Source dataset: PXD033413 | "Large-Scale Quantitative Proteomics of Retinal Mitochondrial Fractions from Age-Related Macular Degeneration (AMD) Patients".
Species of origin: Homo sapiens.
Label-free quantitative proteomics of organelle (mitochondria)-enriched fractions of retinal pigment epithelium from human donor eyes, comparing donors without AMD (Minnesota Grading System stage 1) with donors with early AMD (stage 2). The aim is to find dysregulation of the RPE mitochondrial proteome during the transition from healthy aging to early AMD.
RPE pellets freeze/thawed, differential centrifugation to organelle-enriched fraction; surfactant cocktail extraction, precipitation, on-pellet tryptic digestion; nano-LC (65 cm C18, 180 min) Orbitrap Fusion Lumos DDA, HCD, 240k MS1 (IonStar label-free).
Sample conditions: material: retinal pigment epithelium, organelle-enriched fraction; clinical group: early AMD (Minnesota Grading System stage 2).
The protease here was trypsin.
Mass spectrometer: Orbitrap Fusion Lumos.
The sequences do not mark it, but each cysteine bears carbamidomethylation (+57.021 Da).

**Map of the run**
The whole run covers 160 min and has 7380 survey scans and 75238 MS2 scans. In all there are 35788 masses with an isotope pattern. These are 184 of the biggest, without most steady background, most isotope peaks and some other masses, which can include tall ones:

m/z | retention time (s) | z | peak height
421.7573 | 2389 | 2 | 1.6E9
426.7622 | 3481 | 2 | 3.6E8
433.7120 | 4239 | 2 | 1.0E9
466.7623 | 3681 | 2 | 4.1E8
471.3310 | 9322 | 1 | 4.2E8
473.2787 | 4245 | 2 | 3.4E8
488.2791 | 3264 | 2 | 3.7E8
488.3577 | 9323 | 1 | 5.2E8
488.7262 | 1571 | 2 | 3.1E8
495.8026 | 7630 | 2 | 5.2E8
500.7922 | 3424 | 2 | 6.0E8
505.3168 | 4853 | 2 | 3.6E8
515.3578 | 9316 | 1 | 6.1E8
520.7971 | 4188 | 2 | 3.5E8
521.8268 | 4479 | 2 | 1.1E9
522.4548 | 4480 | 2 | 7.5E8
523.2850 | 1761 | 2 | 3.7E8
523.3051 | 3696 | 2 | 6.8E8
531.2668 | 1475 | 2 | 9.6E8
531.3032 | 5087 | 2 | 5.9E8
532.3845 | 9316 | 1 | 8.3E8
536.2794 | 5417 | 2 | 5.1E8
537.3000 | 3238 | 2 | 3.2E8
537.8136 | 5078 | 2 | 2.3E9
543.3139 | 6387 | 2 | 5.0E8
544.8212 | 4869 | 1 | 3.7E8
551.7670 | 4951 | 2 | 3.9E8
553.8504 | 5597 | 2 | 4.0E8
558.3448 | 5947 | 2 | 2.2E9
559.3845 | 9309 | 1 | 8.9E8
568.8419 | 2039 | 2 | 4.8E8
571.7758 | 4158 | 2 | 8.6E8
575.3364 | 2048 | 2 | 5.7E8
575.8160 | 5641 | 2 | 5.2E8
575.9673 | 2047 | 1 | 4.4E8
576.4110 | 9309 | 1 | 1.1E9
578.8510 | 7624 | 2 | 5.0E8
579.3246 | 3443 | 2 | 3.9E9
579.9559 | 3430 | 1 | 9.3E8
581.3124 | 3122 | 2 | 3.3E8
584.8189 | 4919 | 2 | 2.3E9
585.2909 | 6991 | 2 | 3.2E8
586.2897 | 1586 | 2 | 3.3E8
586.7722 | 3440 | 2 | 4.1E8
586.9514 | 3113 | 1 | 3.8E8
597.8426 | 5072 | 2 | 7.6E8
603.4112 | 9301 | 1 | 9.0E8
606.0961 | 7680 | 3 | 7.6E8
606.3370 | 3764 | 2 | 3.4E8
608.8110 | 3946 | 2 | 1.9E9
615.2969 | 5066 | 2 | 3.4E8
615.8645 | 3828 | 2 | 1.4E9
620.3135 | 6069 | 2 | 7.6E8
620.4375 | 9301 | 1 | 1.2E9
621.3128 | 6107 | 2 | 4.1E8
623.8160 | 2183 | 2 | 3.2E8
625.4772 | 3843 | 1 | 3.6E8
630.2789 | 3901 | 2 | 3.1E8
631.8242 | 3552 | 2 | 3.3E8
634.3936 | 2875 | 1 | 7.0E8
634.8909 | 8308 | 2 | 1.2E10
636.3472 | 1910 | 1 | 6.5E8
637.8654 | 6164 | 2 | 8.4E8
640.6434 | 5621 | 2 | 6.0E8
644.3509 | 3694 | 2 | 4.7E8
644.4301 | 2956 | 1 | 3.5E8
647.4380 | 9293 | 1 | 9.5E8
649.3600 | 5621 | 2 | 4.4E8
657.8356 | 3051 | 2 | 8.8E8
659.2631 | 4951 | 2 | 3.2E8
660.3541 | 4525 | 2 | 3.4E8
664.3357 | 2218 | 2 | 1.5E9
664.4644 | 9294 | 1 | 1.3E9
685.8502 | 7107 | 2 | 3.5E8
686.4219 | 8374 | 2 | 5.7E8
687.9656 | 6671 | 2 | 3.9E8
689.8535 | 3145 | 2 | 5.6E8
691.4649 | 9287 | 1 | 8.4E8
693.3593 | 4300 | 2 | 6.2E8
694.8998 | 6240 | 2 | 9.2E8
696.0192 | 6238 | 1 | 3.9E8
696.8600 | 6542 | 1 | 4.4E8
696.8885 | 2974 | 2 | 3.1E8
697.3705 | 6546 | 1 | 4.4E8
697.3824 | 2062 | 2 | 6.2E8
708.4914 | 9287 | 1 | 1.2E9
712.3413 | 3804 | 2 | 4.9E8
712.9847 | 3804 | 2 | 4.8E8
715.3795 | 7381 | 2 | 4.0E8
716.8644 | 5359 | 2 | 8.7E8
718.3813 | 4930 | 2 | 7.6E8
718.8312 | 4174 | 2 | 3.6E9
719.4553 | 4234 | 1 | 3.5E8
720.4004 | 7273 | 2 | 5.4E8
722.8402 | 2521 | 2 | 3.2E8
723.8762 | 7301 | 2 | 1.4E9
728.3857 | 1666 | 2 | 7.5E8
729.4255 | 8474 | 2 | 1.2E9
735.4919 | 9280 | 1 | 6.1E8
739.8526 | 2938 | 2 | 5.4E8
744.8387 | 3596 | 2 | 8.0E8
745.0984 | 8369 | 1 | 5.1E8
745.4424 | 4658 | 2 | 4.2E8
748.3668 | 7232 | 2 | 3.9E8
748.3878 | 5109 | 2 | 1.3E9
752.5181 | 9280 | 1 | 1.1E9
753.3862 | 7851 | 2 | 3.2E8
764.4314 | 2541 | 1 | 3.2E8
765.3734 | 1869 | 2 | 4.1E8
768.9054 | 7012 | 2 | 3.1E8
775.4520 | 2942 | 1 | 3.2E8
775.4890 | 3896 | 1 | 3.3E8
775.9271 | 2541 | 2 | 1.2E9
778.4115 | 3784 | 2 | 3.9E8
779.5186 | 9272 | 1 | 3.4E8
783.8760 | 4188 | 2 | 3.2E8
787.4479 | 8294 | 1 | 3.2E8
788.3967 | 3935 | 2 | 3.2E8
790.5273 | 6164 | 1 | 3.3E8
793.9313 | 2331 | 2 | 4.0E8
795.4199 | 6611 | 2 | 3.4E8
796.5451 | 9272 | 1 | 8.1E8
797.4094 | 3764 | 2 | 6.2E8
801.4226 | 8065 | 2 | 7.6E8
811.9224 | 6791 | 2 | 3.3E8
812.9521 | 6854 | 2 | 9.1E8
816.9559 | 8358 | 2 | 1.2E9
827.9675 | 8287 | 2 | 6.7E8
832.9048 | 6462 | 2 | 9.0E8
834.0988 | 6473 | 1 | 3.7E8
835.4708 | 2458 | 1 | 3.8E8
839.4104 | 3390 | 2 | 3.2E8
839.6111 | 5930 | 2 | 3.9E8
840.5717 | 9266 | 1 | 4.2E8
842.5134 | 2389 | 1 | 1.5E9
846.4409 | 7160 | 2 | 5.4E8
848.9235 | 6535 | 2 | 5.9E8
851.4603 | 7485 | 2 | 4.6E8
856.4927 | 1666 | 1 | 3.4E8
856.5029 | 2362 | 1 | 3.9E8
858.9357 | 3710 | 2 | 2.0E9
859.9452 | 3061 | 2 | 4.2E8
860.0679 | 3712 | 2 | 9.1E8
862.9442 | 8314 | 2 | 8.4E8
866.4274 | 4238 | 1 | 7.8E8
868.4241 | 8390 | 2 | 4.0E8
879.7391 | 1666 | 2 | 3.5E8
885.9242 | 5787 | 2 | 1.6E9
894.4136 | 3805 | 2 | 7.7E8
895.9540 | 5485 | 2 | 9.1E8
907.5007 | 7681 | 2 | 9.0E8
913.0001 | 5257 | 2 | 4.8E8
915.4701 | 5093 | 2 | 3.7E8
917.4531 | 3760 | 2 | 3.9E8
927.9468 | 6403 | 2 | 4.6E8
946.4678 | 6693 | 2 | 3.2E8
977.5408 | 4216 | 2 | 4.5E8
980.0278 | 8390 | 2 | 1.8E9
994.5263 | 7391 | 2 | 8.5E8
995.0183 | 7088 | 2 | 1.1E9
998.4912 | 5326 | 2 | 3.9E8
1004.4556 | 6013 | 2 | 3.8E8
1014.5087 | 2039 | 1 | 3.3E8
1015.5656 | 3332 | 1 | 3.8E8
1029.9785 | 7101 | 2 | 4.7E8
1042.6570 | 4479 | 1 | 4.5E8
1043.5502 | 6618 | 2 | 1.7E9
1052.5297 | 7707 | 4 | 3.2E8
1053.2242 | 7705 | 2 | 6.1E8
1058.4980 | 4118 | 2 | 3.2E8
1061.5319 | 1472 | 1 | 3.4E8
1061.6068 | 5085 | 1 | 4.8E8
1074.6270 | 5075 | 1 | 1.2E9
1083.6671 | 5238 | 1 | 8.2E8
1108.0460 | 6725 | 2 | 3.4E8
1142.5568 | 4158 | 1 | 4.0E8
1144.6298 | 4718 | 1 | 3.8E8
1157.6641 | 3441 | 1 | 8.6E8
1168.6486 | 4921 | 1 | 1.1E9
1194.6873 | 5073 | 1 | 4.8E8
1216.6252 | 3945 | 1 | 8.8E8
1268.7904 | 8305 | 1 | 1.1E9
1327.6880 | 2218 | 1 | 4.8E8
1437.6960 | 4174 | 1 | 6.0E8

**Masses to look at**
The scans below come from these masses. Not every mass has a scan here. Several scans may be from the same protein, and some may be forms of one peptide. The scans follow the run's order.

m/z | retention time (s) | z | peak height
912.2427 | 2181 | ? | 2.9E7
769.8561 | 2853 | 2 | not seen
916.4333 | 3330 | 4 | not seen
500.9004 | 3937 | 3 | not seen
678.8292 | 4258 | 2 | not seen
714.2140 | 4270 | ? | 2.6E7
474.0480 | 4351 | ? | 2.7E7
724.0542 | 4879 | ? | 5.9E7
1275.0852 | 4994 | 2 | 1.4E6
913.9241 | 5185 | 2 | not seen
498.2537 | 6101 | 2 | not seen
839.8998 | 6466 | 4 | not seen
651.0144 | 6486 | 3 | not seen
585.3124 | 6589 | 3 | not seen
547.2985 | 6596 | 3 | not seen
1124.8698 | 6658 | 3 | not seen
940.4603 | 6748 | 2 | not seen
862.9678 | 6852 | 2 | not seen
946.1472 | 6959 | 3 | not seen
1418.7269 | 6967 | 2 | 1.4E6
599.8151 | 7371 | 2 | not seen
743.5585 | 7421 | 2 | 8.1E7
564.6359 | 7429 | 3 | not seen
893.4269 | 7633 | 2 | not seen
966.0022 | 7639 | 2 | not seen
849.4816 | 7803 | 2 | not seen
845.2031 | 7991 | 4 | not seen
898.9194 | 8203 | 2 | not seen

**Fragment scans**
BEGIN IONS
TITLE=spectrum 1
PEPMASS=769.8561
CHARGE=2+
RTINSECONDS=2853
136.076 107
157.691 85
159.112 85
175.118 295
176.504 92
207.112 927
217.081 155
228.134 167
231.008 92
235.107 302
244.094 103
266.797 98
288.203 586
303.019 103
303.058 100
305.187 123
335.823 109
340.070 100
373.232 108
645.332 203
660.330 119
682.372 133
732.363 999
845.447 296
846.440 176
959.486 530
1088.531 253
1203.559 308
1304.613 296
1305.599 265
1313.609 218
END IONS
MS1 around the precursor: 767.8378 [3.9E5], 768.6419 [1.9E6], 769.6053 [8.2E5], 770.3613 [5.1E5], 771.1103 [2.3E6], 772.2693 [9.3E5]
Proposed sequence: SFTDENISNQDLR
Match confidence: 99%
Lower-ranked matches: none close
Identified fragments: y1 (175.118); a2 (207.112); internal-TD (217.081); internal-NI (228.134); b2 (235.107); internal-EN (244.094); y2 (288.203); y5 (645.332); y6 (732.363); y7 (845.447); y8 (959.486); y9 (1088.531); y10 (1203.559); y11 (1304.613)

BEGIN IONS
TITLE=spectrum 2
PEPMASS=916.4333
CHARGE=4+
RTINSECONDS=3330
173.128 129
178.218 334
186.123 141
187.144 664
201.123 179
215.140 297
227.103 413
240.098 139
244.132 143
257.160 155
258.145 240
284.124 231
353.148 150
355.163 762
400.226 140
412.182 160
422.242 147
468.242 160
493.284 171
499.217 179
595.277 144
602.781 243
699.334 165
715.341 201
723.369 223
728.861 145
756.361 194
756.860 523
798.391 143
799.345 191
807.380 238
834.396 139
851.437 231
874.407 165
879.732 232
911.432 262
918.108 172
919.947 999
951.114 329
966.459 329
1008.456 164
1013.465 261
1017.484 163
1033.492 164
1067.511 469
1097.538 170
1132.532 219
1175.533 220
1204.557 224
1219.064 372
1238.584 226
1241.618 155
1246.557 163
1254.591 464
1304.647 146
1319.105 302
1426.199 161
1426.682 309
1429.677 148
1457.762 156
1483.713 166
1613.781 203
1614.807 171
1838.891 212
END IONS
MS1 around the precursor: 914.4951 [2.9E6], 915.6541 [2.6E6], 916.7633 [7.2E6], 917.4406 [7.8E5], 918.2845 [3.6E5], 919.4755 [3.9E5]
Proposed sequence: LSSGPEQITLEASSTEGHPGAPSPQHTDQTEAFQK
Match confidence: 99%
Lower-ranked matches: none close
Identified fragments: a2 (173.128); internal-IT-CO (187.144); b2 (201.123); internal-IT (215.140); internal-PE (227.103); y2-H2O (257.160); y2-NH3 (258.145); internal-GPE (284.124); internal-PEQ (355.163); internal-GPEQ (412.182); y3 (422.242); y4 (493.284); y10++ (602.781); b7 (699.334); y12++ (715.341); y6 (723.369); y14-H2O++ (798.391); y14++ (807.380); y7-NH3 (834.396); y7 (851.437); y25+++ (879.732); y17-NH3++ (911.432); y17++ (919.947); y27+++ (951.114); y8 (966.459); y19-NH3++ (1008.456); y9 (1067.511); y22++ (1175.533); y10 (1204.557); y23++ (1219.064); y24++ (1254.591); y25++ (1319.105); y12 (1429.677); b15-H2O (1483.713); y14 (1613.781); y17 (1838.891)

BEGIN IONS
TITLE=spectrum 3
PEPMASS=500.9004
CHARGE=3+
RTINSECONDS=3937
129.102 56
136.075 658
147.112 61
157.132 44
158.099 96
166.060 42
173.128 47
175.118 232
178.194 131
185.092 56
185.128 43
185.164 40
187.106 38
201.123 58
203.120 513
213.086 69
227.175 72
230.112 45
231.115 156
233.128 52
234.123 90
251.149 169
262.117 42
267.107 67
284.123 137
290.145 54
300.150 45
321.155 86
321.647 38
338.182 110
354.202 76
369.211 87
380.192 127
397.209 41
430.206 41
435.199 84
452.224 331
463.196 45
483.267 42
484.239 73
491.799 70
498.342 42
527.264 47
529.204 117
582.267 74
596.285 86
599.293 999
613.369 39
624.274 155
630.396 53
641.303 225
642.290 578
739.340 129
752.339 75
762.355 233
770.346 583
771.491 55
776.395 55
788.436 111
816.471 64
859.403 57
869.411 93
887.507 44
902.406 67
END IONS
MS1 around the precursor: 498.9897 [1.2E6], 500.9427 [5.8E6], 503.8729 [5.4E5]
Proposed sequence: IHEFDPYFNYR
Match confidence: 99%
Lower-ranked matches: none close
Identified fragments: immonium Y (136.075); y1 (175.118); internal-DP-CO (185.092); internal-DP (213.086); internal-FN-CO (234.123); b2 (251.149); internal-FN (262.117); internal-HE (267.107); y4++ (300.150); y2-NH3 (321.155); b5++ (321.647); y2 (338.182); b3 (380.192); y6++ (430.206); y3-NH3 (435.199); y3 (452.224); b4 (527.264); internal-HEFD (529.204); b9++ (582.267); y4 (599.293); b5-H2O (624.274); b5 (642.290); b6 (739.340); y5 (762.355); y6 (859.403); b7 (902.406)

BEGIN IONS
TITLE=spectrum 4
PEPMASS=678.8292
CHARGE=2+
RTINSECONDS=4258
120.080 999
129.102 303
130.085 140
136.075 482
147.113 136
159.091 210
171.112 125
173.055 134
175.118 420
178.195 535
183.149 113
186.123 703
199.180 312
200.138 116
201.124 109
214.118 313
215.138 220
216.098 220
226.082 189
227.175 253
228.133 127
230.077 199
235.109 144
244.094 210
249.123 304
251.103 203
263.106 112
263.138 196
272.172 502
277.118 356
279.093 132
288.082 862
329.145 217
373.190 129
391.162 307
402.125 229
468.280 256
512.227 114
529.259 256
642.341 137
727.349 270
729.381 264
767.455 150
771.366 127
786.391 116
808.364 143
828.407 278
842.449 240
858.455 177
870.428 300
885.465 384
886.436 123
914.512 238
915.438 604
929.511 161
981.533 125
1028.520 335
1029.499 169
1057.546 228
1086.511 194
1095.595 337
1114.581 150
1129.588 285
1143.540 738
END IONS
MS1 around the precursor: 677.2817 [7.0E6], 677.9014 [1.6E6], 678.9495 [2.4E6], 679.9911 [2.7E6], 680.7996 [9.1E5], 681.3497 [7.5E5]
Proposed sequence: NVDLSTFYQNR
Match confidence: 99%
Lower-ranked matches: none close
Identified fragments: immonium F (120.080); immonium Y (136.075); y1 (175.118); a2 (186.123); b2 (214.118); b3 (329.145); b5-NH3 (512.227); b5 (529.259); y5 (727.349); y6 (828.407); y7 (915.438); y8 (1028.520); y9 (1143.540)

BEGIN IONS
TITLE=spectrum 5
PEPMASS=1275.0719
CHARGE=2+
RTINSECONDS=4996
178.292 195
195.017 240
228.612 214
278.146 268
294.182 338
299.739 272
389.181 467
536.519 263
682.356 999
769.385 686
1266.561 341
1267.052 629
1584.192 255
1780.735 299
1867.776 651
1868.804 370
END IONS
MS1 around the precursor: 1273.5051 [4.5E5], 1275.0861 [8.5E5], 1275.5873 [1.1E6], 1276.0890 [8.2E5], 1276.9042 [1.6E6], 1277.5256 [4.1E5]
Proposed sequence: DILSDNSGREDSENTFSPYQFK
Match confidence: 60%
Lower-ranked matches: none close
Identified fragments: y2 (294.182); internal-PYQ (389.181); y5 (682.356); y6 (769.385); prec-NH3++ (1266.561); prec-NH3++ M+1 (1267.052); b16 (1780.735); b17 (1867.776)

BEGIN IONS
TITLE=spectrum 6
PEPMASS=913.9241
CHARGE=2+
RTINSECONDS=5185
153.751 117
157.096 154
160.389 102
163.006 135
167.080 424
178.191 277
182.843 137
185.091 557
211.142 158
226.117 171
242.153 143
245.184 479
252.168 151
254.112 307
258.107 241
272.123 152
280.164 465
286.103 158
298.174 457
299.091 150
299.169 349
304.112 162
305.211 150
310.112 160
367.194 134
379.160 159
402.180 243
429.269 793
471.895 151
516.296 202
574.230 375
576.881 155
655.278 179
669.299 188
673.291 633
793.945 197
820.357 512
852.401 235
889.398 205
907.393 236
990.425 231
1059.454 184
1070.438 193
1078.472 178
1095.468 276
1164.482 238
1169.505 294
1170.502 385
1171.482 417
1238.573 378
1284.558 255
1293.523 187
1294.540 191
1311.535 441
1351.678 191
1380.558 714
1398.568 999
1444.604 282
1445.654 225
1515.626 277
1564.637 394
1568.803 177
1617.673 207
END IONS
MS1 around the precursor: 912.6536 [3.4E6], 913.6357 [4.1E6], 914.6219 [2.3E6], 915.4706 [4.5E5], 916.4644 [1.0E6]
Proposed sequence: TYHGDVFSTSSESPSII
Match confidence: 99%
Lower-ranked matches: none close
Identified fragments: internal-SP-CO (157.096); internal-SP-H2O (167.080); internal-SP (185.091); y2 (245.184); internal-GDV (272.123); internal-PSI-H2O (280.164); internal-SSE-H2O (286.103); internal-PSI (298.174); internal-SSE (304.112); internal-HGD (310.112); b3 (402.180); y4 (429.269); y5 (516.296); b5 (574.230); b6-H2O (655.278); b6 (673.291); b7 (820.357); b8 (907.393); b9-H2O (990.425); b10 (1095.468); b11-H2O (1164.482); b12-H2O (1293.523); b12 (1311.535); b13-H2O (1380.558); b13 (1398.568); b15-H2O (1564.637)

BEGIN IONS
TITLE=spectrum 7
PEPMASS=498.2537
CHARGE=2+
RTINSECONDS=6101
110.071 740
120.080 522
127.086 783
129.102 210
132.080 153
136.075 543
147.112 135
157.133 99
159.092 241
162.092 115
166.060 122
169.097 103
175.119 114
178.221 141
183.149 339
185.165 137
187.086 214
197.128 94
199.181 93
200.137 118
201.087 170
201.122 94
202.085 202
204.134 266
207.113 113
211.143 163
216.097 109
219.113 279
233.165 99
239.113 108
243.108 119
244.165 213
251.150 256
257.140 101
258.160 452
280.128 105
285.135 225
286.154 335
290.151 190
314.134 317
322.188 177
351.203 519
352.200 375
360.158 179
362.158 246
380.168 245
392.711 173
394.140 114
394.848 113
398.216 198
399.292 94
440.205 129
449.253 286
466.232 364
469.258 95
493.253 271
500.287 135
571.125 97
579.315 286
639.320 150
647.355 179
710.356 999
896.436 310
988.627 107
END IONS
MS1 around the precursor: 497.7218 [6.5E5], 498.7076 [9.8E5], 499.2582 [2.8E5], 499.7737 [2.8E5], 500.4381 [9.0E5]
Proposed sequence: VWMIDFGK
Match confidence: 99%
Lower-ranked matches: none close
Identified fragments: immonium F (120.080); y1-H2O (129.102); y1 (147.112); immonium W (159.092); y2 (204.134); a2 (258.160); b2 (286.154); y3 (351.203); internal-MID (360.158); y7-NH3++ (440.205); y4 (466.232); y5 (579.315); y6 (710.356); y7 (896.436)

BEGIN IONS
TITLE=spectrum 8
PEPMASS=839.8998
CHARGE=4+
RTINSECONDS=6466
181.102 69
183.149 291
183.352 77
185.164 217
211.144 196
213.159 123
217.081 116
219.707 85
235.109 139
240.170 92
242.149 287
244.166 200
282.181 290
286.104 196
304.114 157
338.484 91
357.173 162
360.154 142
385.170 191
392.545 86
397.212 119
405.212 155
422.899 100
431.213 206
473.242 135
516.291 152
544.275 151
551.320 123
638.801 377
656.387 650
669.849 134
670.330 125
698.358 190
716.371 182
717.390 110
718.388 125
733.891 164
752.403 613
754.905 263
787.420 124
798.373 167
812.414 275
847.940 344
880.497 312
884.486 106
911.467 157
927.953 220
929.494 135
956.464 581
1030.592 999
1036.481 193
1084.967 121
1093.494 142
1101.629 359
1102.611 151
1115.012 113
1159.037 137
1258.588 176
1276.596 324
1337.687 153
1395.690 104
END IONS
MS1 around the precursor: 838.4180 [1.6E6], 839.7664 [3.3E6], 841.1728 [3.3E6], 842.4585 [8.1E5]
Proposed sequence: LQYYFTLLENCGCADLGNCAIKPETHIR
Match confidence: 99%
Lower-ranked matches: none close
Identified fragments: b2 (242.149); internal-LEN (357.173); b3 (405.212); y11++ (669.849); y12++ (698.358); y6 (752.403); y13++ (754.905); b6-H2O (798.373); y14++ (812.414); y15++ (847.940); y7 (880.497); b7-H2O (911.467); y16++ (927.953); b7 (929.494); y17++ (956.464); y18++ (1036.481); y19-NH3++ (1084.967); y19++ (1093.494); y12 (1395.690)

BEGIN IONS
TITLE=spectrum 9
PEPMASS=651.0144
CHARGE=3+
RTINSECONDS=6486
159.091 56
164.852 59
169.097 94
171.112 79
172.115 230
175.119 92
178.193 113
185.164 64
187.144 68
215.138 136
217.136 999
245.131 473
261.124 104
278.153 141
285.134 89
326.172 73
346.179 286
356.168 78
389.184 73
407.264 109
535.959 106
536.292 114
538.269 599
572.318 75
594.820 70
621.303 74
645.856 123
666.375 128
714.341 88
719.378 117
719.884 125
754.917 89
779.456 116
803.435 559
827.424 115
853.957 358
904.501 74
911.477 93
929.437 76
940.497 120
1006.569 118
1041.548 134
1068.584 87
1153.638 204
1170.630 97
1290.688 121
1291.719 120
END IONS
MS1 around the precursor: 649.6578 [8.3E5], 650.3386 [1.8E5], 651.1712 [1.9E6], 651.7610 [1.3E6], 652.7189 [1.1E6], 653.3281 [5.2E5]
Proposed sequence: MLTPAFHFNILKPYMK
Match confidence: 99%
Lower-ranked matches: none close
Identified fragments: internal-PA (169.097); internal-LT-CO (187.144); internal-LT (215.138); a2 (217.136); b2 (245.131); y2-NH3 (261.124); y2 (278.153); internal-FH (285.134); b3 (346.179); y13+++ (535.959); y13+++ M+1 (536.292); y4 (538.269); y10++ (645.856); y5 (666.375); y11++ (719.378); y11++ M+1 (719.884); y12++ (754.917); y6 (779.456); y13++ (803.435); y14++ (853.957); y8 (1006.569); y9 (1153.638); y10 (1290.688)

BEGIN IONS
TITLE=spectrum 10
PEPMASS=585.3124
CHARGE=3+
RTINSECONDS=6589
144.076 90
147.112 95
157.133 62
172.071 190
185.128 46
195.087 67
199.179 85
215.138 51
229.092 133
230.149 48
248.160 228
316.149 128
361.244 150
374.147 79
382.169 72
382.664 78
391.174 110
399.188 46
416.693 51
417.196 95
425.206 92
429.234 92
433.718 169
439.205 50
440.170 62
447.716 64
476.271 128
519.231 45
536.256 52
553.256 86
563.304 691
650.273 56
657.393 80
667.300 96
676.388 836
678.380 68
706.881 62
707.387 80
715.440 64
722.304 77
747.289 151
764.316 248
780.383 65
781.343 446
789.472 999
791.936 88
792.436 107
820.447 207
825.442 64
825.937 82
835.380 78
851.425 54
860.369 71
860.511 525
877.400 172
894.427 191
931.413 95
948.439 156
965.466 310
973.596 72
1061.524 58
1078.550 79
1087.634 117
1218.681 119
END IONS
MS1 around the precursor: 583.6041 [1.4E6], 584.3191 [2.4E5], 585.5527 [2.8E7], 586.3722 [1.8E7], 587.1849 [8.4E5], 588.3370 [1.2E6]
Proposed sequence: NGGLGHMNIALLSDLTK
Match confidence: 99%
Lower-ranked matches: none close
Identified fragments: a2 (144.076); y1 (147.112); internal-IA-CO (157.133); b2 (172.071); internal-IA (185.128); internal-GH (195.087); internal-LT (215.138); b3 (229.092); y2-H2O (230.149); y2 (248.160); internal-LSD (316.149); y3 (361.244); b5-NH3 (382.169); b8-NH3++ (382.664); b8++ (391.174); internal-SDLT (417.196); internal-LLSD (429.234); b9-NH3++ (439.205); internal-GHMN (440.170); b9++ (447.716); y4 (476.271); b6-NH3 (519.231); b6 (536.256); y5 (563.304); b7-NH3 (650.273); b7 (667.300); y6 (676.388); y12++ (678.380); y13++ (706.881); y13++ M+1 (707.387); b8-NH3 (764.316); b8 (781.343); y7 (789.472); y15++ (791.936); y15++ M+1 (792.436); y16++ (820.447); y8 (860.511); b9-NH3 (877.400); b9 (894.427); b10-NH3 (948.439); b10 (965.466); y9 (973.596); b11-NH3 (1061.524); b11 (1078.550); y10 (1087.634); y11 (1218.681)

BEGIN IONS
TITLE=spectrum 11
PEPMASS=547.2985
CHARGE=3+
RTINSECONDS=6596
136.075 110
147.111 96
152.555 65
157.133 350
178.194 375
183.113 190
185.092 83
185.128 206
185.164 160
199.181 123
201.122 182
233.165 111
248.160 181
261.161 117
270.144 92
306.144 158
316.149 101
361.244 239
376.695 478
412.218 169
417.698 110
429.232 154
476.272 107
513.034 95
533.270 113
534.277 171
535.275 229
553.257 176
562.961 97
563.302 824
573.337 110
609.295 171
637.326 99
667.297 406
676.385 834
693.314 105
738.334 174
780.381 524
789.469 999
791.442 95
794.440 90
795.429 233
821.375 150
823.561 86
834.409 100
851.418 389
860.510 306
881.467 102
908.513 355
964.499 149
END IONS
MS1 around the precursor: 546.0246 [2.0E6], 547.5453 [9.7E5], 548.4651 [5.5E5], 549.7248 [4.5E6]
Compared with scan 10, this peptide measures about 114.04 Da lighter. Recurring here: scan 10's y1, y2, y3, y4, y5, y6, y7 and y8. Shifted by that mass: scan 10's b7 to 553.257 (b6 here), b8 to 667.297 (b7 here), b9 to 780.381 (b8 here), b10 to 851.418 (b9 here), b11 to 964.499 (b10 here).
Proposed sequence: GGLGHMNIALLSDLTK
Match confidence: 99%
Lower-ranked matches: none close
Identified fragments: y1 (147.111); internal-IA-CO (157.133); internal-LS-H2O (183.113); internal-IA (185.128); internal-LS (201.122); y2 (248.160); internal-LSD (316.149); y3 (361.244); b9-NH3++ (417.698); internal-LLSD (429.232); y4 (476.272); b6 (553.257); y5 (563.302); b7 (667.297); y6 (676.385); b8 (780.381); y7 (789.469); b9 (851.418); y8 (860.510); b10 (964.499)

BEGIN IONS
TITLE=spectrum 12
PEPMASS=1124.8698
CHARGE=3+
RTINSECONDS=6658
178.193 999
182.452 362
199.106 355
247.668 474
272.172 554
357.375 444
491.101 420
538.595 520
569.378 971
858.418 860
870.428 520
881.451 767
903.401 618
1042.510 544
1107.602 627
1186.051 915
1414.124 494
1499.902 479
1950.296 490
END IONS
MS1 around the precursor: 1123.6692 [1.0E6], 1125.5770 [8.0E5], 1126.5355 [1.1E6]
Proposed sequence: KACSPSNIPAVIITDMGTQEDGALEETQGSPR
Match confidence: 60%
Lower-ranked matches: none close
Identified fragments: y2 (272.172); b8 (858.418); y8 (903.401)

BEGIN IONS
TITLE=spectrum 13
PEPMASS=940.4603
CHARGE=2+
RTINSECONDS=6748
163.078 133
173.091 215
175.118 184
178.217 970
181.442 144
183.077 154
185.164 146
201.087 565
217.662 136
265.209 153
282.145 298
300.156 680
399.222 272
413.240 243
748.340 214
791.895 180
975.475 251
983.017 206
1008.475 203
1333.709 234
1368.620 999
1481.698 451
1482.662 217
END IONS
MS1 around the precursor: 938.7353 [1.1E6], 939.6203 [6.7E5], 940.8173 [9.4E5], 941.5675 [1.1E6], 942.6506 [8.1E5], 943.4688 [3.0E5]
Proposed sequence: EAVVLGSTDFLEDDIEK
Match confidence: 90%
Lower-ranked matches: none close
Identified fragments: a2 (173.091); b2-H2O (183.077); b2 (201.087); b3-H2O (282.145); b3 (300.156); b4 (399.222); y6 (748.340); y8 (1008.475); y12 (1368.620); y13 (1481.698)

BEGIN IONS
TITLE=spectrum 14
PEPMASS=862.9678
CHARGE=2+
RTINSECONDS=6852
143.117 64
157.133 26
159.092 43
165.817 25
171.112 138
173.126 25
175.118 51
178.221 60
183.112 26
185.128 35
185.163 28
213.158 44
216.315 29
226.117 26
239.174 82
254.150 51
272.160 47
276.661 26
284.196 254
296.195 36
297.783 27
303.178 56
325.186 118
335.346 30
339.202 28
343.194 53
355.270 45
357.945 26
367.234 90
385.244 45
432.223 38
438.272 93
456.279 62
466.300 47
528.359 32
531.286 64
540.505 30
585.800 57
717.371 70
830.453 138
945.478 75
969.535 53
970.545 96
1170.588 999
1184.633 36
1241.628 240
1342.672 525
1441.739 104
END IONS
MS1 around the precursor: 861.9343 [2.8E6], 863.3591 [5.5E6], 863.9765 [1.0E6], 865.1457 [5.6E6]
Proposed sequence: VALVTAPQDLWVEAGR
Match confidence: 99%
Lower-ranked matches: none close
Identified fragments: a2 (143.117); internal-AL-CO (157.133); immonium W (159.092); b2 (171.112); y1 (175.118); internal-AL (185.128); internal-LV-CO (185.163); internal-LV (213.158); internal-PQ (226.117); internal-VTA-H2O (254.150); internal-VTA (272.160); b3 (284.196); y3 (303.178); internal-ALVT (385.244); y4 (432.223); b5-H2O (466.300); y5 (531.286); y10++ (585.800); y6 (717.371); y7 (830.453); y8 (945.478); y10 (1170.588); y11 (1241.628); y12 (1342.672); y13 (1441.739)

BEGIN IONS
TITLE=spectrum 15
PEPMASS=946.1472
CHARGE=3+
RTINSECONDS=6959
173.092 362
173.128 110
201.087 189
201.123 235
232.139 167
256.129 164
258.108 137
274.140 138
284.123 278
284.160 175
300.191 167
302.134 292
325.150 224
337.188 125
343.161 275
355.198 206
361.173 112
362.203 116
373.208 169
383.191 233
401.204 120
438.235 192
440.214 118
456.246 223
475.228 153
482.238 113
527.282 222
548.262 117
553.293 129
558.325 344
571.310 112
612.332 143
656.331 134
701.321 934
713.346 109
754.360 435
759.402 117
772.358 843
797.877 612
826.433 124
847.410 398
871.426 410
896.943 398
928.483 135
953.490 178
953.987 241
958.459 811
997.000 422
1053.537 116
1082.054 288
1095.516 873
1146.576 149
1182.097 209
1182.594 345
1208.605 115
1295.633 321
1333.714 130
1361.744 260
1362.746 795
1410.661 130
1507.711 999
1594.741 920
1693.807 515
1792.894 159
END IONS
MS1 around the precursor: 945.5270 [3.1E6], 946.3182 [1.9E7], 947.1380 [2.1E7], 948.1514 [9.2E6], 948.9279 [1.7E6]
Proposed sequence: TATSLAEGLSLVVSPDSIHSVAPENEGR
Match confidence: 99%
Lower-ranked matches: none close
Identified fragments: b2 (173.092); internal-SL-CO (173.128); internal-AE (201.087); internal-SL (201.123); y2 (232.139); b3-H2O (256.129); internal-AEG (258.108); b3 (274.140); internal-VSP (284.160); internal-SLV (300.191); b4-H2O (343.161); internal-SVAP (355.198); b4 (361.173); internal-ATSL (373.208); internal-SLAE (401.204); b5-H2O (456.246); y4 (475.228); b6-H2O (527.282); y10++ (548.262); b7-H2O (656.331); y6 (701.321); b8-H2O (713.346); y14++ (754.360); y7 (772.358); y15++ (797.877); b9-H2O (826.433); y16++ (847.410); y8 (871.426); y17++ (896.943); y18++ (953.490); y18++ M+1 (953.987); y9 (958.459); y19++ (997.000); y20++ (1053.537); y21++ (1082.054); y10 (1095.516); y22++ (1146.576); y23++ (1182.097); y23++ M+1 (1182.594); y11 (1208.605); y12 (1295.633); y13 (1410.661); y14 (1507.711); y15 (1594.741); y16 (1693.807); y17 (1792.894)

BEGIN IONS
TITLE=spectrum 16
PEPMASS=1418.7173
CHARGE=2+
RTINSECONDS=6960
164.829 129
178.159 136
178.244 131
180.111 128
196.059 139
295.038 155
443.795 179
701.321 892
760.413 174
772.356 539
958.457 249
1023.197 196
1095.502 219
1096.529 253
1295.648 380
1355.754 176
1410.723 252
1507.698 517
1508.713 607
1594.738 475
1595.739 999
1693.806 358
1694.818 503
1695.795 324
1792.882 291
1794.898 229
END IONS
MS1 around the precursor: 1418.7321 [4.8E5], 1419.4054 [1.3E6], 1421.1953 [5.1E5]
The same neutral mass as scan 15, at another charge and at about the same time. The peaks in common include scan 15's y7, y9, y10, y12, y14, y15, y16 and y17.
Proposed sequence: TATSLAEGLSLVVSPDSIHSVAPENEGR
Match confidence: 90%
Lower-ranked matches: none close
Identified fragments: y6 (701.321); y7 (772.356); y9 (958.457); y10 (1095.502); y12 (1295.648); y14 (1507.698); y14 M+1 (1508.713); y15 (1594.738); y16 (1693.806); y16 M+1 (1694.818); y17 (1792.882)

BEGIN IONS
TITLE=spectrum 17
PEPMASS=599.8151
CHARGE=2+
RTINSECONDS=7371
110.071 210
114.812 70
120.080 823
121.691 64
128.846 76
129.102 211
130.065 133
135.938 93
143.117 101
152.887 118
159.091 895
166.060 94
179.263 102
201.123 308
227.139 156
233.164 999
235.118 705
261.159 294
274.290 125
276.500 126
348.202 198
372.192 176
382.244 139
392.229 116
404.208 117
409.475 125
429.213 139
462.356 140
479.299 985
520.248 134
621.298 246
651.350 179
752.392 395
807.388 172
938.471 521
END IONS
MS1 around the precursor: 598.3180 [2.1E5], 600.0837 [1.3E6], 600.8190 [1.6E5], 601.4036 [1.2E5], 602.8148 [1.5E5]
Proposed sequence: LFWTGDPHLI
Match confidence: 99%
Lower-ranked matches: none close
Identified fragments: immonium H (110.071); immonium F (120.080); immonium W (159.091); a2 (233.164); internal-PH (235.118); b2 (261.159); internal-PHL (348.202); y3 (382.244); y4 (479.299); y6 (651.350); y7 (752.392); y8 (938.471)

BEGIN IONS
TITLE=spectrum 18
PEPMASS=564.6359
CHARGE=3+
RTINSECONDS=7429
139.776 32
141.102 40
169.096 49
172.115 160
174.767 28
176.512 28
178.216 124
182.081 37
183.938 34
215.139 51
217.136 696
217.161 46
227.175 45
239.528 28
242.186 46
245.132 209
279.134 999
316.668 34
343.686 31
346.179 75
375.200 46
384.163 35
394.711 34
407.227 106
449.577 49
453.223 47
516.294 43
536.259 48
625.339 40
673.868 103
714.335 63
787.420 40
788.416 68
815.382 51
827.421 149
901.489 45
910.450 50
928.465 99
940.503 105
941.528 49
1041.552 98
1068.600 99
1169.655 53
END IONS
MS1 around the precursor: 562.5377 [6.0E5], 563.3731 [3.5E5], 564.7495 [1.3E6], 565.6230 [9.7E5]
Relative to scan 9, this peptide measures about 259.14 Da lighter. Shared peaks include that scan's b2 and b3. Moved by the same mass, divided by the ion's charge: scan 9's y4 to 279.134 (y2 here), y12++ to 625.339 (y10++ here), y13++ to 673.868 (y11++ here), y13+++ to 449.577 (y11+++ here).
Proposed sequence: MLTPAFHFNILKPY
Match confidence: 99%
Lower-ranked matches: none close
Identified fragments: internal-PA-CO (141.102); internal-PA (169.096); y1 (182.081); internal-LT (215.139); a2 (217.136); internal-IL (227.175); internal-LK (242.186); b2 (245.132); y2 (279.134); b3 (346.179); internal-FNI (375.200); y3 (407.227); y11+++ (449.577); internal-PAFH (453.223); y10++ (625.339); y11++ (673.868); internal-PAFHFN (714.335)

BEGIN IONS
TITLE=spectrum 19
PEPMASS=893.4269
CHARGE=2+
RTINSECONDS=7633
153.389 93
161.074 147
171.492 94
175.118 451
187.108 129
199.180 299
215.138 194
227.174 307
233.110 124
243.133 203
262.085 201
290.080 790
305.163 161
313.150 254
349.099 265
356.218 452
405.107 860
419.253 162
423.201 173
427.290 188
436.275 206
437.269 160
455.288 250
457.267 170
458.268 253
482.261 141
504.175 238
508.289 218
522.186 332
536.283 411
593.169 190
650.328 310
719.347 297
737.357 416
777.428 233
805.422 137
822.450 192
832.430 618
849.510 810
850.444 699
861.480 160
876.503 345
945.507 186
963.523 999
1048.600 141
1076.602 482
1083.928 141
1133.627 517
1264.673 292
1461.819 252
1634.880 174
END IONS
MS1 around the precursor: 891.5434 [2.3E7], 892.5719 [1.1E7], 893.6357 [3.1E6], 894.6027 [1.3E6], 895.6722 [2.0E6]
Proposed sequence: LGDHLNSILLGMCEDV
Match confidence: 99%
Lower-ranked matches: none close
Identified fragments: internal-IL-CO (199.180); internal-IL (227.174); y2 (233.110); internal-CE-CO (262.085); internal-CE (290.080); internal-GMC (349.099); internal-CED (405.107); b4 (423.201); internal-SILL (427.290); b9++ (482.261); y4-H2O (504.175); a5 (508.289); y4 (522.186); b5 (536.283); b6 (650.328); b7-H2O (719.347); b7 (737.357); a8 (822.450); b8-H2O (832.430); b8 (850.444); b9-H2O (945.507); b9 (963.523); b10 (1076.602); b11 (1133.627); b12 (1264.673)

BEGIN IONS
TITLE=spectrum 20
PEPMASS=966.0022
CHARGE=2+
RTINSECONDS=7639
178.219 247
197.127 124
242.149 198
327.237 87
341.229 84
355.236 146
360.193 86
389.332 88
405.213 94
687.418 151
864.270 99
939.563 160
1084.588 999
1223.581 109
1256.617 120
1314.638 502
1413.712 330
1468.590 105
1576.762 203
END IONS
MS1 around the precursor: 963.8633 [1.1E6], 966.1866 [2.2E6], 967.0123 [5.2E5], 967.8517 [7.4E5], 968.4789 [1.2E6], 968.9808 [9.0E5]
Proposed sequence: AGLLYVDDPNWSGIGVVR
Match confidence: 90%
Lower-ranked matches: none close
Identified fragments: b3 (242.149); a4 (327.237); b4 (355.236); y7 (687.418); y10 (1084.588); y12 (1314.638); y13 (1413.712); y14 (1576.762)

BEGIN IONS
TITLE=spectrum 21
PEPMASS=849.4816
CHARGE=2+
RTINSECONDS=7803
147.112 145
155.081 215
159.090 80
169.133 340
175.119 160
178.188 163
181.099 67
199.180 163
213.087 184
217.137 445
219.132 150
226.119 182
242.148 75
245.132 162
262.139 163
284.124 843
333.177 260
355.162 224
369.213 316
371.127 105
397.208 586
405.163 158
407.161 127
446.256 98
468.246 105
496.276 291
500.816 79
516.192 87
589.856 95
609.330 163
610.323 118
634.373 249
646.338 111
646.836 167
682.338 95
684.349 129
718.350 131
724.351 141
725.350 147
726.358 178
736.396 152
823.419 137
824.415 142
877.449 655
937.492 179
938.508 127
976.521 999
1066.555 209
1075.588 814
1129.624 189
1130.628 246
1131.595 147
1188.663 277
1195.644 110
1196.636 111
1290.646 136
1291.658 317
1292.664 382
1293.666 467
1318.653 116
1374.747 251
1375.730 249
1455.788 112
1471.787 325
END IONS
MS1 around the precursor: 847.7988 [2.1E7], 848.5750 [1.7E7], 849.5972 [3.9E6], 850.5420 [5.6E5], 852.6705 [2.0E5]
Proposed sequence: LLPGEIVVNEVNFVR
Match confidence: 99%
Lower-ranked matches: none close
Identified fragments: y1 (175.119); a2 (199.180); internal-PGE (284.124); internal-LPGE (397.208); internal-PGEIV (496.276); y5 (634.373); y13++ (736.396); y7 (877.449); y8 (976.521); y9 (1075.588); y10 (1188.663); y12 (1374.747); y13 (1471.787)

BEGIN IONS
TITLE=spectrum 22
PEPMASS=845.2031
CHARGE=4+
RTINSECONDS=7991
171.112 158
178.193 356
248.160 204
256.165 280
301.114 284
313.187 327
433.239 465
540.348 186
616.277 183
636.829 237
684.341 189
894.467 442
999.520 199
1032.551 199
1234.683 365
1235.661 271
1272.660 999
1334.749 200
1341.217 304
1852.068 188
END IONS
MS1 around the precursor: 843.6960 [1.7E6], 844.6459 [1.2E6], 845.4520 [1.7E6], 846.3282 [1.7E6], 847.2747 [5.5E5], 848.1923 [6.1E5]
Proposed sequence: GLLDQGIPSKELENLQELKPLDQCLIGQTK
Match confidence: 60%
Lower-ranked matches: none close
Identified fragments: b2 (171.112); y2 (248.160); internal-DQG (301.114); internal-PSK (313.187); y4 (433.239); y11++ (636.829); y23+++ (894.467); y17++ (999.520); b12-NH3 (1234.683); y11 (1272.660); y23++ (1341.217)

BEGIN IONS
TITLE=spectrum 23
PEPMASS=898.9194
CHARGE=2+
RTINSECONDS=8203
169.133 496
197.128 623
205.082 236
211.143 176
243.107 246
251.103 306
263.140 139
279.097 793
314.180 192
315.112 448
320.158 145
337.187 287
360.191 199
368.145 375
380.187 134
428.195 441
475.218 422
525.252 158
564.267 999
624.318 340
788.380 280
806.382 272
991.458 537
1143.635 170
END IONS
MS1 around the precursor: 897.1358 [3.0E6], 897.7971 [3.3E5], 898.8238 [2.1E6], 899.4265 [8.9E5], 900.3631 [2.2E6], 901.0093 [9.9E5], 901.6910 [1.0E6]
Proposed sequence: GQGVYLGMPGCLPVYDA
Match confidence: 90%
Lower-ranked matches: none close
Identified fragments: y2 (205.082); b3 (243.107); internal-PGC (315.112); internal-GVY (320.158); internal-PVY (360.191); y3 (368.145); internal-PGCL (428.195); internal-PVYD (475.218); internal-PGCLP (525.252); y5 (564.267); internal-PGCLPV (624.318); b8-H2O (788.380); b8 (806.382); y9 (991.458)

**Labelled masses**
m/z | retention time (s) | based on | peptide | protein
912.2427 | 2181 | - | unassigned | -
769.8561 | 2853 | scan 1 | SFTDENISNQDLR | PTPN13
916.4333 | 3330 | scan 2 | LSSGPEQITLEASSTEGHPGAPSPQHTDQTEAFQK | PDXDC1
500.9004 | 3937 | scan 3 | IHEFDPYFNYR | STT3A
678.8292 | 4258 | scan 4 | NVDLSTFYQNR | TOMM70
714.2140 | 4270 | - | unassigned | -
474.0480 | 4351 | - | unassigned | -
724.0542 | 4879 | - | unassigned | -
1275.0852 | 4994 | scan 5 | DILSDNSGREDSENTFSPYQFK (uncertain) | PTPN13, if the peptide is right
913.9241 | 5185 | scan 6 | TYHGDVFSTSSESPSII | PTPN13
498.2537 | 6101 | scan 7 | VWMIDFGK | ITPKB (or a close relative)
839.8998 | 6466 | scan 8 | LQYYFTLLENCGCADLGNCAIKPETHIR | NBAS
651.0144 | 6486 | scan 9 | MLTPAFHFNILKPYMK | CYP4F11 (or a close relative)
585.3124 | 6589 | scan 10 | NGGLGHMNIALLSDLTK | PRDX3
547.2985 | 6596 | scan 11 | GGLGHMNIALLSDLTK | PRDX3
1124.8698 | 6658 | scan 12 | KACSPSNIPAVIITDMGTQEDGALEETQGSPR (uncertain) | ITPKB, if the peptide is right
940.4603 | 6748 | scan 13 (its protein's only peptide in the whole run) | EAVVLGSTDFLEDDIEK | DESI2 (rests on one peptide)
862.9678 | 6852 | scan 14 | VALVTAPQDLWVEAGR | GUCY2D
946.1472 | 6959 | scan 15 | TATSLAEGLSLVVSPDSIHSVAPENEGR | TMEM43
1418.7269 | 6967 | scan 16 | TATSLAEGLSLVVSPDSIHSVAPENEGR | TMEM43
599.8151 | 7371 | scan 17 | LFWTGDPHLI | NBAS
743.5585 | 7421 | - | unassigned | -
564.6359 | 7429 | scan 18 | MLTPAFHFNILKPY | CYP4F11 (or a close relative)
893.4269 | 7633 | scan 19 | LGDHLNSILLGMCEDV | PTPN13
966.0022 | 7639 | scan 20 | AGLLYVDDPNWSGIGVVR | PDXDC1
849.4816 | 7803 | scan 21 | LLPGEIVVNEVNFVR | MTMR10
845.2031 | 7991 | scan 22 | GLLDQGIPSKELENLQELKPLDQCLIGQTK (uncertain) | PTPN13, if the peptide is right
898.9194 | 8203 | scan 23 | GQGVYLGMPGCLPVYDA | ERP29

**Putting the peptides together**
- Scans 1, 6 and 19: 3 peptides of Tyrosine-protein phosphatase non-receptor type 13 (PTPN13, Q12923). These scans cover residues 65-77, 124-139 and 406-422 of its 2485 residues. Scans 5 and 22 may belong here too.
- Scans 2 and 20: 2 peptides of Pyridoxal-dependent decarboxylase domain-containing protein 1 (PDXDC1, Q6P996). These scans cover residues 507-524 and 735-769 of its 788 residues.
- Scans 8 and 17: 2 peptides of NBAS subunit of NRZ tethering complex (NBAS, A2RRP1). These scans cover residues 1759-1786 and 1854-1863 of its 2371 residues.
- Scans 9 and 18: 2 peptides of Cytochrome P450 4F11 (CYP4F11, Q9HBI6). These scans cover residues 150-165 of its 524 residues. Each could also come from a close relative.
- Scans 10 and 11: 2 peptides of Thioredoxin-dependent peroxide reductase, mitochondrial (PRDX3, P30048). These scans cover residues 150-166 of its 256 residues.